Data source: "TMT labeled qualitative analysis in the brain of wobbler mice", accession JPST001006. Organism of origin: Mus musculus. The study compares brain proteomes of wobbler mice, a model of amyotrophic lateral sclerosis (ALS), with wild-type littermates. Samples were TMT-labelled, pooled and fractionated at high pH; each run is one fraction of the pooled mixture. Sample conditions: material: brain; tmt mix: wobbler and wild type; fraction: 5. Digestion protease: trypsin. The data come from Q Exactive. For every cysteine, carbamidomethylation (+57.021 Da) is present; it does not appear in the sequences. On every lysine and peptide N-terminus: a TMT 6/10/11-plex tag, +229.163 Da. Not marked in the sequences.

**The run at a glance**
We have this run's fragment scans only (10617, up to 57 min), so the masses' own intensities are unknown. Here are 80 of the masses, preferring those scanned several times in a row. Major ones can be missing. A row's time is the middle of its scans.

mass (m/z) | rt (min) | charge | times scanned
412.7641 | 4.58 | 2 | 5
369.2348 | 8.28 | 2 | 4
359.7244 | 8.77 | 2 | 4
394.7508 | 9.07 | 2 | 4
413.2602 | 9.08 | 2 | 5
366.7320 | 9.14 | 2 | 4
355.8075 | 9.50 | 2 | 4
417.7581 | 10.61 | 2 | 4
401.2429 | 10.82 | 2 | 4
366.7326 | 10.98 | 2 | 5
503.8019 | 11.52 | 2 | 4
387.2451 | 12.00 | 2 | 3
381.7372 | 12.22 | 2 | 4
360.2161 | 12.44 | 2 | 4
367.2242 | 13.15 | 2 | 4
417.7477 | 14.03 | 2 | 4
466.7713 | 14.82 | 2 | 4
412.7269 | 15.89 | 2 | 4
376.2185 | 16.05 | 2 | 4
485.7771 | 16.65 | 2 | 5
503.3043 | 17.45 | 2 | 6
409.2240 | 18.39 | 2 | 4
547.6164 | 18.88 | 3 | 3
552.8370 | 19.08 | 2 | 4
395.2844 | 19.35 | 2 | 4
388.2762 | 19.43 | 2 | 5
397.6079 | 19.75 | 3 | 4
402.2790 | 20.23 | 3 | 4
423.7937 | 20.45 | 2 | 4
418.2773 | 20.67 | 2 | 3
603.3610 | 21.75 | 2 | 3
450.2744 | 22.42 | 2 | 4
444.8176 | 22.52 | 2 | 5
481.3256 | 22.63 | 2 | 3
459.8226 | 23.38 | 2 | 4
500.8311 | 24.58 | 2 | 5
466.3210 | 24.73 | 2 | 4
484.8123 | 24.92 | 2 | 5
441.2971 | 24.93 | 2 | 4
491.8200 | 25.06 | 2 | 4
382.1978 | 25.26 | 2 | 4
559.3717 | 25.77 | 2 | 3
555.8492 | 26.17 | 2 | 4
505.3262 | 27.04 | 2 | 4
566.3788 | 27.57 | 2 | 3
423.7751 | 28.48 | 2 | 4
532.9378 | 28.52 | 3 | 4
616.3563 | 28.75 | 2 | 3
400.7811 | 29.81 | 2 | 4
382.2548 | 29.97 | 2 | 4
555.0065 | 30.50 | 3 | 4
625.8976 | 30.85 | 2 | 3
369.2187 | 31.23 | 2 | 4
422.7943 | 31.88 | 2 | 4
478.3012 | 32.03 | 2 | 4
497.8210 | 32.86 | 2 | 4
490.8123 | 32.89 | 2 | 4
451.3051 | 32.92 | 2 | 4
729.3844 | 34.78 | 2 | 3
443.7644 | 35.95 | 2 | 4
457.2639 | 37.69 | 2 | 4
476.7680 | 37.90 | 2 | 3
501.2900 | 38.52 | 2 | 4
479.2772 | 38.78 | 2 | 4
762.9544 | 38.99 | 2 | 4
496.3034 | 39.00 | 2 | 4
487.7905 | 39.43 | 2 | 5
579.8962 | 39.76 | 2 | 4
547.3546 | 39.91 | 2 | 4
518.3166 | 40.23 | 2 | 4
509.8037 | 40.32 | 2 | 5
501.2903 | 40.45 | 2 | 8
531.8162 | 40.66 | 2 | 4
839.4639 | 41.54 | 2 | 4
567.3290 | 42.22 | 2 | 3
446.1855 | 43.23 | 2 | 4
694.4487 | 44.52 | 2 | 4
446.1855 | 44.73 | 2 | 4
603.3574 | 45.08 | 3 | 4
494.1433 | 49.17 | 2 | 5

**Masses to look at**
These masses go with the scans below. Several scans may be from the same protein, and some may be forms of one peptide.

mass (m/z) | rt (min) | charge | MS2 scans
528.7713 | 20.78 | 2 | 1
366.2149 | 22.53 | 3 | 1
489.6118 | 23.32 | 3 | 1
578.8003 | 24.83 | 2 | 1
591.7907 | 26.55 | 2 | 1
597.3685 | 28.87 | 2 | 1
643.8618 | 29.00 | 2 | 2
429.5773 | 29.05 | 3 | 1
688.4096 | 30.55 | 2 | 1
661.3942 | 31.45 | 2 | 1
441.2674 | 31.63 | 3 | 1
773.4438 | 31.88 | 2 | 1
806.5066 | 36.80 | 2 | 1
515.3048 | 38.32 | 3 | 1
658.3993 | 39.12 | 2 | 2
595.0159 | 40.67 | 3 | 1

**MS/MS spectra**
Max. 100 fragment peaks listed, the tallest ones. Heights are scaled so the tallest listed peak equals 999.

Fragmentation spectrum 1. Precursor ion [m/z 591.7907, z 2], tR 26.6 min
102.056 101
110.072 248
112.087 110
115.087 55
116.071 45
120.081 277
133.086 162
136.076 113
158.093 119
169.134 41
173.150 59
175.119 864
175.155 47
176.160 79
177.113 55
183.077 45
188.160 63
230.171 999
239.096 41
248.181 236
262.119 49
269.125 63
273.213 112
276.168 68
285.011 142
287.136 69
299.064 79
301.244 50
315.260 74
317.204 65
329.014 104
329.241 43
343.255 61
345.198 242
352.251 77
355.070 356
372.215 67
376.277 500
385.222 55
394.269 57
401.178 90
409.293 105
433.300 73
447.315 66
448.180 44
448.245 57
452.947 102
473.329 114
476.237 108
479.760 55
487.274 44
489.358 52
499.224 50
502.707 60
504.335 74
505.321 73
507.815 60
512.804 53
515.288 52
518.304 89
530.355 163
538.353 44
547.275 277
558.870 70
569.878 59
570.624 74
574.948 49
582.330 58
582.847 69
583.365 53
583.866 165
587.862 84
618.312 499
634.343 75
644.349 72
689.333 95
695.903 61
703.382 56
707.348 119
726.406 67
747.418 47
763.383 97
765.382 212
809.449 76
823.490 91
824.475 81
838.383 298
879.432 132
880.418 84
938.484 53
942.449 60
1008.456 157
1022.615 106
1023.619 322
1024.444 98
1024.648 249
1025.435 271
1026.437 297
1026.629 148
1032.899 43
Annotation: 175.12 is y1 +R, 707.35 is y6, 838.38 is y7 +M, 345.20 is b1 +D, 476.24 is b2 +M, 547.28 is b3 +A, 618.31 is b4 +A, 765.38 is b5 +F, 879.43 is b6 +N, 158.09 is y1-17, 287.14 is y2-17, 401.18 is y3-17, 689.33 is y6-18, 317.20 is a1, 448.25 is a2, 102.06 is imm(E), 112.09 is imm(R-17), 120.08 is imm(F), 230.17 is tag ion
ID: DMAAFNER, probability 99%

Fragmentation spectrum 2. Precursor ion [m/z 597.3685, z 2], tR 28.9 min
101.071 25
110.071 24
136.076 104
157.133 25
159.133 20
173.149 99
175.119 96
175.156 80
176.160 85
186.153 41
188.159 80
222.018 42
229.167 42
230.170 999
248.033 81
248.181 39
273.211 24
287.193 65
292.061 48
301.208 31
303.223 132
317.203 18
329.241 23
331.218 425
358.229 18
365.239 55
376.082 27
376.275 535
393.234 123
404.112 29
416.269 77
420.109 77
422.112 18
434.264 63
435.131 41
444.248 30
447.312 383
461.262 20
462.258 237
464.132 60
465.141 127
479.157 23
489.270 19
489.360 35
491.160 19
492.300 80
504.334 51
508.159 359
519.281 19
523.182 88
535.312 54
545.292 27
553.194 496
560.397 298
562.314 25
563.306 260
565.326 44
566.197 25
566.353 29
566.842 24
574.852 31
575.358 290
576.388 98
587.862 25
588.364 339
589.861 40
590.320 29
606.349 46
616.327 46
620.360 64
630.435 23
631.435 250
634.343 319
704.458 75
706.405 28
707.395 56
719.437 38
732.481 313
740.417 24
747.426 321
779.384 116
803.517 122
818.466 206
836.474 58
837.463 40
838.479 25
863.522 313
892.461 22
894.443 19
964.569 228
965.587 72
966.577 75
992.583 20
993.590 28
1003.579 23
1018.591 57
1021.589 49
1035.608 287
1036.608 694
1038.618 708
Annotation: 376.28 is y1 +K, 447.31 is y2 +A, 560.40 is y3 +L, 631.44 is y4 +A, 732.48 is y5 +T, 863.52 is y6 +M, 331.22 is b1 +T, 462.26 is b2 +M, 563.31 is b3 +T, 634.34 is b4 +A, 747.43 is b5 +L, 818.47 is b6 +A, 358.23 is y5-17(2+), 444.25 is b2-18, 545.29 is b3-18, 616.33 is b4-18, 303.22 is a1, 434.26 is a2, 535.31 is a3, 606.35 is a4, 719.44 is a5, 588.36 is p-18(2+), 230.17 is tag ion
ID: TMTALAK, probability 99%

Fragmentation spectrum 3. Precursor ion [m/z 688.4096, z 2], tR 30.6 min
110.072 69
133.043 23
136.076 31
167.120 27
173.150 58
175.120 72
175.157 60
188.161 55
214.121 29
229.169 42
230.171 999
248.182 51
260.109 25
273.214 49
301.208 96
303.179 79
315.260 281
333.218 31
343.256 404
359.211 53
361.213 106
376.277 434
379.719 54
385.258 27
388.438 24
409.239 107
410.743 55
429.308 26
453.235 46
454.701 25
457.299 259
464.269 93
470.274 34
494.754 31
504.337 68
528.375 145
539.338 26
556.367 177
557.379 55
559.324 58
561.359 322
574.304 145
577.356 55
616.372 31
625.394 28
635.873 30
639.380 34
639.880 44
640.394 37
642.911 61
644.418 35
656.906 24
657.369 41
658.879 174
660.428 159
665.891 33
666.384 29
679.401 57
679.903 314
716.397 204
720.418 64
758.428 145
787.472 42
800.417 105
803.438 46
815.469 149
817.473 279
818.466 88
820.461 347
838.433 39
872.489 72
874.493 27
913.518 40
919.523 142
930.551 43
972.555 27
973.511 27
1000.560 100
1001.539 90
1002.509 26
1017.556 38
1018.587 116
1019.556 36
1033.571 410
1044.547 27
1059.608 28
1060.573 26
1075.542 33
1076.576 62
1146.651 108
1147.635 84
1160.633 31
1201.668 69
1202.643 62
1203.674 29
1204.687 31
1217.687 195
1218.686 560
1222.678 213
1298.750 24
Annotation: 376.28 is y1 +K, 504.34 is y2 +Q, 561.36 is y3 +G, 660.43 is y4 +V, 820.46 is y5 +C, 919.52 is y6 +V, 1033.57 is y7 +N, 343.26 is b1 +I, 457.30 is b2 +N, 556.37 is b3 +V, 716.40 is b4 +C, 815.47 is b5 +V, 872.49 is b6 +G, 803.44 is y5-17, 539.34 is b3-17, 315.26 is a1, 429.31 is a2, 528.38 is a3, 787.47 is a5, 679.40 is p-18(2+), 679.90 is p-17(2+), 214.12 is int(NV), 260.11 is int(VC), 133.04 is imm(C(cam)), 230.17 is tag ion
ID: INVCVGQK, probability 99%
Another precursor seems to contribute: AYICTYK (2+, m/z 688.88): 464.27 is b2, 577.36 is b3, 640.39 is y3, 800.42 is y4, 838.43 is b5, 1076.58 is y6

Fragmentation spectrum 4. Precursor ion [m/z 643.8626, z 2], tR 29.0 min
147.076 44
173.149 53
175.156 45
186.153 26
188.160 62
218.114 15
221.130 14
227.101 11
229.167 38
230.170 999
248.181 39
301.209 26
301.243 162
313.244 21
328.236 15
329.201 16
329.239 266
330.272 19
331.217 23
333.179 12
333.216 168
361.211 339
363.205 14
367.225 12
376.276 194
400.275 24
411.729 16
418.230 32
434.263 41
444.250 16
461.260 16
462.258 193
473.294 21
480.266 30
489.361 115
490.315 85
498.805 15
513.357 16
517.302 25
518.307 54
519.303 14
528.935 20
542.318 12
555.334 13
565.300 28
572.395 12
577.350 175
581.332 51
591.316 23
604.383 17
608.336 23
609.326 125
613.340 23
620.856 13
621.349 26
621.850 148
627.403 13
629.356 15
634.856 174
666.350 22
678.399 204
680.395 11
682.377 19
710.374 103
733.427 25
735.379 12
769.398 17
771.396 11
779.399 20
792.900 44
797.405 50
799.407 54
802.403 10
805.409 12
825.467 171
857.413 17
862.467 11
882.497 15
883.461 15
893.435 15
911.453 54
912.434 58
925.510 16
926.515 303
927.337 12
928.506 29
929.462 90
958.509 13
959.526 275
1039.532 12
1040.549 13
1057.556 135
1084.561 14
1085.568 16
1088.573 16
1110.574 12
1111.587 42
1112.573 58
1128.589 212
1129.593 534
Annotation: 376.28 is y1 +K, 490.32 is y2 +N, 577.35 is y3 +S, 678.40 is y4 +T, 825.47 is y5 +F, 926.52 is y6 +T, 361.21 is b1 +M, 462.26 is b2 +T, 609.33 is b3 +F, 710.37 is b4 +T, 797.41 is b5 +S, 911.45 is b6 +N, 473.29 is y2-17, 444.25 is b2-18, 591.32 is b3-18, 779.40 is b5-18, 893.44 is b6-18, 333.22 is a1, 434.26 is a2, 581.33 is a3, 682.38 is a4, 634.86 is p-18(2+), 230.17 is tag ion
ID: MTFTSNK, probability 99%
Another precursor seems to contribute: VPEEDLK (2+, m/z 644.38): 489.36 is y2, 555.33 is b3, 604.38 is y3, 733.43 is y4, 799.41 is b5, 862.47 is y5, 959.53 is y6

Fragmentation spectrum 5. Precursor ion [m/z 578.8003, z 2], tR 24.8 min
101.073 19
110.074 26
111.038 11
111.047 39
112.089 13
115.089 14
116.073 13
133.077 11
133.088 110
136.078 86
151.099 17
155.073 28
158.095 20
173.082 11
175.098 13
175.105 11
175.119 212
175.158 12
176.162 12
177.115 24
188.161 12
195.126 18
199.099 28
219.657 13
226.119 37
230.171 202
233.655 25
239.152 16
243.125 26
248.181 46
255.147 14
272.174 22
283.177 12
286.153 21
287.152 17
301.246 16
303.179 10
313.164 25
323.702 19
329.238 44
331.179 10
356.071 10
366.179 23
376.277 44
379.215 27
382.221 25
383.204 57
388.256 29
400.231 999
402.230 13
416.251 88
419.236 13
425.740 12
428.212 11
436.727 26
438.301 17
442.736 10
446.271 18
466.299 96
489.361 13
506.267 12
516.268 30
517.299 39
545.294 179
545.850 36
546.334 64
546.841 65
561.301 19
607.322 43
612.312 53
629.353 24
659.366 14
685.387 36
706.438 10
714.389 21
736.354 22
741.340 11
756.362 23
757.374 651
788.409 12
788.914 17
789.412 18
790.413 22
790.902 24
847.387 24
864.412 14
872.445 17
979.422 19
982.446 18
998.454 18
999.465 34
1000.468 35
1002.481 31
Annotation: 175.12 is y1 +R, 303.18 is y2 +Q, 400.23 is y3 +P, 612.31 is y5 +PD, 416.25 is b1 +W, 545.29 is b2 +E, 757.37 is b4 +PD, 158.10 is y1-17, 286.15 is y2-17, 382.22 is y3-18, 383.20 is y3-17, 388.26 is a1, 517.30 is a2, 226.12 is int(PQ), 112.09 is imm(R-17), 230.17 is tag ion
ID: WEPDPQR, probability 95%

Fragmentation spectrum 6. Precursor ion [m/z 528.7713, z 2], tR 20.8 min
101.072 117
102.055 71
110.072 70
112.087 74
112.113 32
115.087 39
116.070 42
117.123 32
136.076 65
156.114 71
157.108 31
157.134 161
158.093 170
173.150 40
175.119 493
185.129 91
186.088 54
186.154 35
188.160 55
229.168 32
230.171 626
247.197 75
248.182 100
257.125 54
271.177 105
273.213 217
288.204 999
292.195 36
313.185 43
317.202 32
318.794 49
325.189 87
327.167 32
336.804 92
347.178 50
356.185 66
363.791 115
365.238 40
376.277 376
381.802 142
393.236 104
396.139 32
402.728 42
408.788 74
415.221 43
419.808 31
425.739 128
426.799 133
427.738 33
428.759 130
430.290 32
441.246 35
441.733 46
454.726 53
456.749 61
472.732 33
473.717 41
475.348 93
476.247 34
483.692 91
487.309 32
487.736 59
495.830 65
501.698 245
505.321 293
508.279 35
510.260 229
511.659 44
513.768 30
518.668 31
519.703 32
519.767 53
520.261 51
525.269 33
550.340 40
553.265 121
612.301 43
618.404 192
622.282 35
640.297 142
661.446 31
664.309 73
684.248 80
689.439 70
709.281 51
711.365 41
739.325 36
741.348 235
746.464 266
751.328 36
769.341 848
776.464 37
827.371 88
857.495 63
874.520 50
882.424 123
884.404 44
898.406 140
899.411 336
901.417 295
Annotation: none
ID: no confident match

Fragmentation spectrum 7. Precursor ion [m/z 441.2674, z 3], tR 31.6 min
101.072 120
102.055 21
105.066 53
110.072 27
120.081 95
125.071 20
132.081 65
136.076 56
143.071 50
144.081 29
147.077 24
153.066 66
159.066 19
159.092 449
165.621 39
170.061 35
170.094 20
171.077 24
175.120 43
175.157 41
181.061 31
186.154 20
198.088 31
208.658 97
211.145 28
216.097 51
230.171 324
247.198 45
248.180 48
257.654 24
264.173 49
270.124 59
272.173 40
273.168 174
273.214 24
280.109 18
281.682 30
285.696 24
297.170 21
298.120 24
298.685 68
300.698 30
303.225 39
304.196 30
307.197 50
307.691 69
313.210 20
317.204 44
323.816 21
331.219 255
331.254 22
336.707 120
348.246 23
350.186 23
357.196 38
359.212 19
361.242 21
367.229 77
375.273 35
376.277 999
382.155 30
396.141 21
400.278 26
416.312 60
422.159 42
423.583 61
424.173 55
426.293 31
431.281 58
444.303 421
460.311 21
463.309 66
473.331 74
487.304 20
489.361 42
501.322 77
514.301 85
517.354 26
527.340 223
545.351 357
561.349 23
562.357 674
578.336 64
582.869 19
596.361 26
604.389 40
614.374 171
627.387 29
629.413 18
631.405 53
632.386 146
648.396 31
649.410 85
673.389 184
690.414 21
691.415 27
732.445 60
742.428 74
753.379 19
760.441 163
Annotation: 376.28 is y1 +K, 562.36 is y2 +W, 281.68 is y2(2+), 690.41 is y3 +Q, 331.22 is b1 +T, 444.30 is b2 +I, 545.35 is b3 +T, 632.39 is b4 +S, 760.44 is b5 +Q, 273.17 is y2-17(2+), 673.39 is y3-17, 426.29 is b2-18, 527.34 is b3-18, 614.37 is b4-18, 742.43 is b5-18, 303.23 is a1, 416.31 is a2, 517.35 is a3, 604.39 is a4, 732.45 is a5, 198.09 is int(SQ-18), 216.10 is int(SQ), 101.07 is imm(Q), 159.09 is imm(W), 230.17 is tag ion
ID: TITSQWK, probability 90%; alternatively TLTSQWK, probability 5%
Leucine and isoleucine cannot be told apart here.

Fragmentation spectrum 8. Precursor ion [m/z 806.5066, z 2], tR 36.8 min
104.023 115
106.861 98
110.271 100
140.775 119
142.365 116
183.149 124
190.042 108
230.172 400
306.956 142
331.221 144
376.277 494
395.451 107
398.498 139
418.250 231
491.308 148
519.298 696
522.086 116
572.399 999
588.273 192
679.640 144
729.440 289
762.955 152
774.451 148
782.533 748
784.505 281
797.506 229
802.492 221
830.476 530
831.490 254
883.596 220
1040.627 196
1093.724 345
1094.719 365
Annotation: 376.28 is y1 +K, 572.40 is y3 +PV, 782.53 is y5 +PL, 883.60 is y6 +T, 1093.72 is y8 +PL, 331.22 is b1 +T, 418.25 is b2 +S, 519.30 is b3 +T, 729.44 is b5 +PL, 830.48 is b6 +T, 1040.63 is b8 +PL, 491.31 is a3, 802.49 is a6, 797.51 is p-18(2+), 230.17 is tag ion, 1094.72 is y8 13C
ID: TSTPLTPLPVK, probability 99%

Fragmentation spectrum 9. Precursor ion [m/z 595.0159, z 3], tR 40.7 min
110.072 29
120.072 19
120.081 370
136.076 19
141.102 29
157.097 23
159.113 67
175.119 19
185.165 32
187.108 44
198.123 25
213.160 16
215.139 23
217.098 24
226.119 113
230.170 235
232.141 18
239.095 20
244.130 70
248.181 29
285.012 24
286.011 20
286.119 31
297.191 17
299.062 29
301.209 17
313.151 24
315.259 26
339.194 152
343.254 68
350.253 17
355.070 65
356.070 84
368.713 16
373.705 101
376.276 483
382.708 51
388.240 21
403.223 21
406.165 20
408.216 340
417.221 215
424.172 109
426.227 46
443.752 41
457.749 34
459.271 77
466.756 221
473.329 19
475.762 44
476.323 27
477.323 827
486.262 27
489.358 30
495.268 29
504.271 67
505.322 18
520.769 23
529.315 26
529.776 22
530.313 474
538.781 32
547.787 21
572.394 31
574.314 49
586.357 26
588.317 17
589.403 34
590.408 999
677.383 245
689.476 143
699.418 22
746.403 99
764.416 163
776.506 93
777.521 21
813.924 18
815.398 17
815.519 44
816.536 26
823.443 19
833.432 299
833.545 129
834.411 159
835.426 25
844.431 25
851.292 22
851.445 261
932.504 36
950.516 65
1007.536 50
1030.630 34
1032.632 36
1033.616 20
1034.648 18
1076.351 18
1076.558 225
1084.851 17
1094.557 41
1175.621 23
Annotation: 376.28 is y1 +K, 477.32 is y2 +T, 590.41 is y3 +I, 689.48 is y4 +V, 776.51 is y5 +S, 301.21 is b1 +A, 388.24 is b2 +S, 459.27 is b3 +A, 530.31 is b4 +A, 677.38 is b5 +F, 764.42 is b6 +S, 851.45 is b7 +S, 950.52 is b8 +V, 1007.54 is b9 +G, 572.39 is y3-18, 815.52 is y6-18, 746.40 is b6-18, 833.43 is b7-18, 932.50 is b8-18, 1076.56 is b10-18, 1175.62 is b11-18, 157.10 is int(VG), 159.11 is int(SV-28), 185.17 is int(VI-28), 187.11 is int(SV), 213.16 is int(VI), 215.14 is int(IT), 226.12 is int(SVG-18), 244.13 is int(SVG), 120.08 is imm(F), 230.17 is tag ion
ID: ASAAFSSVGSVITK, probability 99%

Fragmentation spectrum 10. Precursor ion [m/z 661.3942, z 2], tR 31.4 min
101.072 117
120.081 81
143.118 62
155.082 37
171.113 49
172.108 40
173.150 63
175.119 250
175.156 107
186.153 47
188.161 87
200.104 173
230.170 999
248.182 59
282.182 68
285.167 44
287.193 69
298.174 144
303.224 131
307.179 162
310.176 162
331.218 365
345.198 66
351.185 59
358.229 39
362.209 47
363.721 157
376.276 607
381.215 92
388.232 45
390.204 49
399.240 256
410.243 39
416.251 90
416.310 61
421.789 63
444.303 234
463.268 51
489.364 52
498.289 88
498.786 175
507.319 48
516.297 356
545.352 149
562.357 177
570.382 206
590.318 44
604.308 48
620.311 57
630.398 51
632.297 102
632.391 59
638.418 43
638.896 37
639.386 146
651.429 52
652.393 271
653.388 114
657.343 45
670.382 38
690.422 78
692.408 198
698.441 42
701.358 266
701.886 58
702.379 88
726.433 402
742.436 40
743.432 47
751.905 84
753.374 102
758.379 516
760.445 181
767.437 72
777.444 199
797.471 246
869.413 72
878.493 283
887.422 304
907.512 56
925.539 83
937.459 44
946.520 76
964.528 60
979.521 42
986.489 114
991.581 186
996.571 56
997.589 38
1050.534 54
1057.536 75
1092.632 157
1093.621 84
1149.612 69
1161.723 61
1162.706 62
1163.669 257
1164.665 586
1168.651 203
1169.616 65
The same neutral mass as scan 7, in a different charge state and at about the same time. The peaks in common include scan 7's b1, b2, b3, b4, b5, y1, y2 and y3.
Annotation: 376.28 is y1 +K, 562.36 is y2 +W, 690.42 is y3 +Q, 777.44 is y4 +S, 878.49 is y5 +T, 991.58 is y6 +I, 331.22 is b1 +T, 444.30 is b2 +I, 545.35 is b3 +T, 632.39 is b4 +S, 760.45 is b5 +Q, 946.52 is b6 +W, 742.44 is b5-18, 303.22 is a1, 416.31 is a2, 652.39 is p-18(2+), 101.07 is imm(Q), 230.17 is tag ion
ID: TITSQWK, probability 95%; alternatively TLTSQWK, probability 5%
Leucine and isoleucine cannot be told apart here.

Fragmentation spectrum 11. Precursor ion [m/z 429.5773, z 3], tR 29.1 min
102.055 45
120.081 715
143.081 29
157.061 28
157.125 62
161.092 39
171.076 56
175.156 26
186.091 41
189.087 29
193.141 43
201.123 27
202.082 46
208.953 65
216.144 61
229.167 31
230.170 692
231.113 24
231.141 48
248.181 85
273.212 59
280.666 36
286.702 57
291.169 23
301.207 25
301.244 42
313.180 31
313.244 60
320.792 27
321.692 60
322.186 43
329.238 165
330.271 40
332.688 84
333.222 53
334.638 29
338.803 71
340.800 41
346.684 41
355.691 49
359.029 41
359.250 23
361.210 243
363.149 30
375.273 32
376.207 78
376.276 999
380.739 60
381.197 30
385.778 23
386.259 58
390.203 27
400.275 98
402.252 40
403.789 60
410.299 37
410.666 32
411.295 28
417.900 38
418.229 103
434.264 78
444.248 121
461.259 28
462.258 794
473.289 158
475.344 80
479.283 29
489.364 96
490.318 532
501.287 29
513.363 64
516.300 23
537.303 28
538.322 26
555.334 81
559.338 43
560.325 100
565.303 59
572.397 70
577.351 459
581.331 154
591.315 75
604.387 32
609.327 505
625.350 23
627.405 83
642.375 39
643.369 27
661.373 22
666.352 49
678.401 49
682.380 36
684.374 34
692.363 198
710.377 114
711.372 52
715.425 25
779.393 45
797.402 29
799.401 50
The same neutral mass as scan 4, in a different charge state and at about the same time. The peaks in common include scan 4's b2, b3, b4, b5, y1, y2, y3 and y4.
Annotation: 376.28 is y1 +K, 490.32 is y2 +N, 577.35 is y3 +S, 678.40 is y4 +T, 361.21 is b1 +M, 462.26 is b2 +T, 609.33 is b3 +F, 710.38 is b4 +T, 797.40 is b5 +S, 359.25 is y1-17, 473.29 is y2-17, 559.34 is y3-18, 560.33 is y3-17, 280.67 is y3-17(2+), 661.37 is y4-17, 444.25 is b2-18, 591.32 is b3-18, 692.36 is b4-18, 779.39 is b5-18, 434.26 is a2, 581.33 is a3, 682.38 is a4, 161.09 is int(TS-28), 171.08 is int(TS-18), 189.09 is int(TS), 202.08 is int(SN), 120.08 is imm(F), 230.17 is tag ion
ID: MTFTSNK, probability 99%

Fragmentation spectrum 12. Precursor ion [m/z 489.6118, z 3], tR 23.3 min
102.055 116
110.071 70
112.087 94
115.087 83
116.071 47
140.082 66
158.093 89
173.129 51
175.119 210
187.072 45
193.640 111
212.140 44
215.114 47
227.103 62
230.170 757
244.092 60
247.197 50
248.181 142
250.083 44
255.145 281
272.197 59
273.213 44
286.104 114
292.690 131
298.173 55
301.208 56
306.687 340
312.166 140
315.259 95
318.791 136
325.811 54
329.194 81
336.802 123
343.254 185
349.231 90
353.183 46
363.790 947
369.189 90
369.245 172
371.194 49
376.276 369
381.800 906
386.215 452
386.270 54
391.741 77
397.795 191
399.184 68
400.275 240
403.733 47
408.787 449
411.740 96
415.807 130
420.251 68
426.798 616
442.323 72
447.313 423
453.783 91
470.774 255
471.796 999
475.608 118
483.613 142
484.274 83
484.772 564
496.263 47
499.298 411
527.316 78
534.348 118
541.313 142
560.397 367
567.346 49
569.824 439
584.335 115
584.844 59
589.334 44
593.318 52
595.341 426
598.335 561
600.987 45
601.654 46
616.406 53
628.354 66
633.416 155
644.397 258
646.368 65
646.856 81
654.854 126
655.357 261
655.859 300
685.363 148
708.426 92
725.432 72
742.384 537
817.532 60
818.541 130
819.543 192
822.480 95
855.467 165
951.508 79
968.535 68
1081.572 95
Annotation: 175.12 is y1 +R, 329.19 is y3 +GP, 386.22 is y4 +G, 499.30 is y5 +L, 685.36 is y7 +GE, 742.38 is y8 +G, 855.47 is y9 +I, 1081.57 is y11 +PE, 386.27 is b1 +R, 193.64 is b1(2+), 306.69 is b3(2+) +PE, 391.74 is b5(2+) +IG, 420.25 is b6(2+) +G, 968.54 is b7 +E, 484.77 is b7(2+), 541.31 is b8(2+) +L, 569.82 is b9(2+) +G, 598.34 is b10(2+) +G, 646.86 is b11(2+) +P, 158.09 is y1-17, 255.15 is y2-17, 312.17 is y3-17, 369.19 is y4-17, 595.34 is b3-17, 298.17 is b3-17(2+), 708.43 is b4-17, 411.74 is b6-17(2+), 951.51 is b7-17, 589.33 is b10-18(2+), 483.61 is p-18(3+), 244.09 is int(GGE), 102.06 is imm(E), 112.09 is imm(R-17), 230.17 is tag ion
ID: RPEIGGELGGPR, probability 99%

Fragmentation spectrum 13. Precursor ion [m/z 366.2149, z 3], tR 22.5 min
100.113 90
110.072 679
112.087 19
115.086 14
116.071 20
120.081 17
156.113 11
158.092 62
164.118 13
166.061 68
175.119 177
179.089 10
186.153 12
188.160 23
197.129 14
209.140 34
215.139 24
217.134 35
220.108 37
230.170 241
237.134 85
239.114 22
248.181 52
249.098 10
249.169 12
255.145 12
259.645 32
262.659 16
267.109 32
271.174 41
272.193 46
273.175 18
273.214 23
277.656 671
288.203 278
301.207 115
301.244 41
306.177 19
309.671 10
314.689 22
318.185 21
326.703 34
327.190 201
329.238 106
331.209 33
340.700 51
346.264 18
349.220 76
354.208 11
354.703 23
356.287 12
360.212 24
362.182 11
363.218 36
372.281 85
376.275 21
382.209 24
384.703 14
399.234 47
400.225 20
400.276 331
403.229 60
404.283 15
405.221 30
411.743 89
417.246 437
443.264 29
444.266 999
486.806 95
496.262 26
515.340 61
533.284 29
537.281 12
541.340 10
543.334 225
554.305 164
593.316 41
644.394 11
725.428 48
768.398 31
Annotation: 175.12 is y1 +R, 288.20 is y2 +L, 417.25 is y3 +E, 554.31 is y4 +H, 277.66 is y4(2+), 327.19 is y5(2+) +V, 768.40 is y6 +D, 384.70 is y6(2+), 329.24 is b1 +V, 444.27 is b2 +D, 543.33 is b3 +V, 340.70 is b4(2+) +H, 405.22 is b5(2+) +E, 158.09 is y1-17, 271.17 is y2-17, 399.23 is y3-18, 537.28 is y4-17, 318.19 is y5-18(2+), 301.24 is a1, 515.34 is a3, 360.21 is p-18(3+), 209.14 is int(VH-28), 237.13 is int(VH), 239.11 is int(HE-28), 249.10 is int(HE-18), 267.11 is int(HE), 110.07 is imm(H), 112.09 is imm(R-17), 230.17 is tag ion
ID: VDVHELR, probability 99%

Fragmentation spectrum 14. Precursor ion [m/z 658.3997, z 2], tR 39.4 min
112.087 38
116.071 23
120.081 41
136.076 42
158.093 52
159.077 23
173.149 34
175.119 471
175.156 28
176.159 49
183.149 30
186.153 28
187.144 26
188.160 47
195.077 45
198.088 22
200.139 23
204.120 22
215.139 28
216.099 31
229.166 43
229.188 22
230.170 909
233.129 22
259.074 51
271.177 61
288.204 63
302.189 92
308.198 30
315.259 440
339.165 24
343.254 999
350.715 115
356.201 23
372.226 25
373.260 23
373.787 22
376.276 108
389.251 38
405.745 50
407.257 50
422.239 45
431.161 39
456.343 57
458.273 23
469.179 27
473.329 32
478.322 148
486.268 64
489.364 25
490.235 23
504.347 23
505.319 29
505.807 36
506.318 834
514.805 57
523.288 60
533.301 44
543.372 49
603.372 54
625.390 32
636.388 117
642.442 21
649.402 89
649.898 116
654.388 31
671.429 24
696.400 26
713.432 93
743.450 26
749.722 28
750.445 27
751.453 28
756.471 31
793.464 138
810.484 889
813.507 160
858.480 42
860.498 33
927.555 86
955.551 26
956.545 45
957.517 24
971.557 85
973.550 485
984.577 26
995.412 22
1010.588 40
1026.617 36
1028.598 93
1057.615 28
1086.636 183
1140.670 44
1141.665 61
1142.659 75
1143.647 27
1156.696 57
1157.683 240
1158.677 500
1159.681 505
Annotation: 175.12 is y1 +R, 288.20 is y2 +I, 389.25 is y3 +T, 713.43 is y6 +PLN, 810.48 is y7 +P, 405.75 is y7(2+), 973.55 is y8 +Y, 343.25 is b1 +L, 506.32 is b2 +Y, 603.37 is b3 +P, 813.51 is b5 +PL, 927.56 is b6 +N, 1028.60 is b7 +T, 158.09 is y1-17, 271.18 is y2-17, 372.23 is y3-17, 486.27 is y4-17, 696.40 is y6-17, 793.46 is y7-17, 1010.59 is b7-18, 315.26 is a1, 478.32 is a2, 649.40 is p-18(2+), 187.14 is int(TI-28), 198.09 is int(NT-18), 215.14 is int(TI), 216.10 is int(NT), 308.20 is int(PPL), 422.24 is int(PPLN), 523.29 is int(PPLNT), 112.09 is imm(R-17), 136.08 is imm(Y), 230.17 is tag ion, 649.90 is p-18(2+) 13C
ID: LYPPLNTIR, probability 99%

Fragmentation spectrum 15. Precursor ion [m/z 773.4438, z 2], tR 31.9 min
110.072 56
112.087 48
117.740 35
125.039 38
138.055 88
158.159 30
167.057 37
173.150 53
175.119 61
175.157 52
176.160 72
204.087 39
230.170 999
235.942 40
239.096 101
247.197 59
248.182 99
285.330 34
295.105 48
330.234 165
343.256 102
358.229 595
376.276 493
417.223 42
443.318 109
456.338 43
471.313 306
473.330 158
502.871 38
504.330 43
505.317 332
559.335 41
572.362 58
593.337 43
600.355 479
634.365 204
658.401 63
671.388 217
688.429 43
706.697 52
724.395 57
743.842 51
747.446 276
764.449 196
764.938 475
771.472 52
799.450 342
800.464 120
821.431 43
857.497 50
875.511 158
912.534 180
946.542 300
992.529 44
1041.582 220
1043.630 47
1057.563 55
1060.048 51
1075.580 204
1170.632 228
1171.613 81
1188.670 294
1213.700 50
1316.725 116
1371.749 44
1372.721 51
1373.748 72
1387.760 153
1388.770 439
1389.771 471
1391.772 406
Annotation: 376.28 is y1 +K, 505.32 is y2 +E, 634.37 is y3 +E, 747.45 is y4 +L, 875.51 is y5 +Q, 946.54 is y6 +A, 1075.58 is y7 +E, 1188.67 is y8 +L, 358.23 is b1 +Q, 471.31 is b2 +L, 600.36 is b3 +E, 671.39 is b4 +A, 799.45 is b5 +Q, 912.53 is b6 +L, 1041.58 is b7 +E, 1170.63 is b8 +E, 857.50 is y5-18, 1057.56 is y7-18, 330.23 is a1, 443.32 is a2, 572.36 is a3, 764.45 is p-18(2+), 764.94 is p-17(2+), 230.17 is tag ion
ID: QLEAQLEEK, probability 99%

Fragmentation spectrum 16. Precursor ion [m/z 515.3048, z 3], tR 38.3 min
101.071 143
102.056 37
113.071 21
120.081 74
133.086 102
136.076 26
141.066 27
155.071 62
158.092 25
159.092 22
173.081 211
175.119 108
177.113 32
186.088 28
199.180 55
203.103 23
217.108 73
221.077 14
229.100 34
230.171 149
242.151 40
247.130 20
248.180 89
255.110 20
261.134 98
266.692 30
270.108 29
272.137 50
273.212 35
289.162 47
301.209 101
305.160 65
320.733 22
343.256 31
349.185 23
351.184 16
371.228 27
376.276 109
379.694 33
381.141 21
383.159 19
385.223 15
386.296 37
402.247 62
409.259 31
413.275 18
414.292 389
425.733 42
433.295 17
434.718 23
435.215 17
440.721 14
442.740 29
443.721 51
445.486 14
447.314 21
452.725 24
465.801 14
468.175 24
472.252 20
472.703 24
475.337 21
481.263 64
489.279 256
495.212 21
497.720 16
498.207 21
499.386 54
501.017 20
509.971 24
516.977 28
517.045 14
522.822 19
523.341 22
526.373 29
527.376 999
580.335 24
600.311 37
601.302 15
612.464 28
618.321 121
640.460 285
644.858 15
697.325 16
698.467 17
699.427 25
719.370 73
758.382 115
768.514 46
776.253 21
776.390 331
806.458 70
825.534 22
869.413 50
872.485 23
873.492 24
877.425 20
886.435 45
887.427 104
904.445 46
Annotation: 175.12 is y1 +R, 289.16 is y2 +N, 402.25 is y3 +L, 489.28 is y4 +S, 618.32 is y5 +E, 719.37 is y6 +T, 776.39 is y7 +G, 904.45 is y8 +Q, 452.73 is y8(2+), 301.21 is b1 +A, 414.29 is b2 +L, 527.38 is b3 +L, 640.46 is b4 +L, 768.51 is b5 +Q, 825.53 is b6 +G, 158.09 is y1-17, 272.14 is y2-17, 385.22 is y3-17, 472.25 is y4-17, 600.31 is y5-18, 351.18 is y6-18(2+), 758.38 is y7-18, 379.69 is y7-18(2+), 886.44 is y8-18, 887.43 is y8-17, 443.72 is y8-18(2+), 273.21 is a1, 386.30 is a2, 499.39 is a3, 612.46 is a4, 186.09 is int(QG), 242.15 is int(LQ), 101.07 is imm(Q), 102.06 is imm(E), 230.17 is tag ion
ID: ALLLQGTESLNR, probability 99%

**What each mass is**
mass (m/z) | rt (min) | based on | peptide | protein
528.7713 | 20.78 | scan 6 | unassigned | -
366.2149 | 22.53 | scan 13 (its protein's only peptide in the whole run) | VDVHELR | Slc25a23 (rests on one peptide)
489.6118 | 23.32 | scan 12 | RPEIGGELGGPR | Slc8a1
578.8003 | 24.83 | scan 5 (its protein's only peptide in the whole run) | WEPDPQR | Aplp1 (rests on one peptide)
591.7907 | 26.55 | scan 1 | DMAAFNER | Me1
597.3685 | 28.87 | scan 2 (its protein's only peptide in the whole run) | TMTALAK | Prkar1b (rests on one peptide)
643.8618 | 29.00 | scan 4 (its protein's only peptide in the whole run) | MTFTSNK | Acot7 (rests on one peptide)
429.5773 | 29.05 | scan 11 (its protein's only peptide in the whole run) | MTFTSNK | Acot7 (rests on one peptide)
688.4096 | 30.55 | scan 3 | INVCVGQK | Wdr37
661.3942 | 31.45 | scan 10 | TITSQWK | Aldh6a1 (or a close relative)
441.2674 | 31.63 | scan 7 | TITSQWK | Aldh6a1 (or a close relative)
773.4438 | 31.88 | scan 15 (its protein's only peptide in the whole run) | QLEAQLEEK | Ppfia3 (rests on one peptide)
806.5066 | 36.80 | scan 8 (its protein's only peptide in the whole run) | TSTPLTPLPVK | Mical3 (rests on one peptide)
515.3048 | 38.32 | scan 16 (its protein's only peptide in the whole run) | ALLLQGTESLNR | Vti1b (rests on one peptide)
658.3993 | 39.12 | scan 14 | LYPPLNTIR | Me1
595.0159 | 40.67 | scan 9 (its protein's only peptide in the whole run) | ASAAFSSVGSVITK | Tpd52 (rests on one peptide)

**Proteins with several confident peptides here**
- Scans 1 and 14: 2 peptides of NADP-dependent malic enzyme (Me1, P06801). These scans cover residues 393-400 and 499-507 of its 572 residues.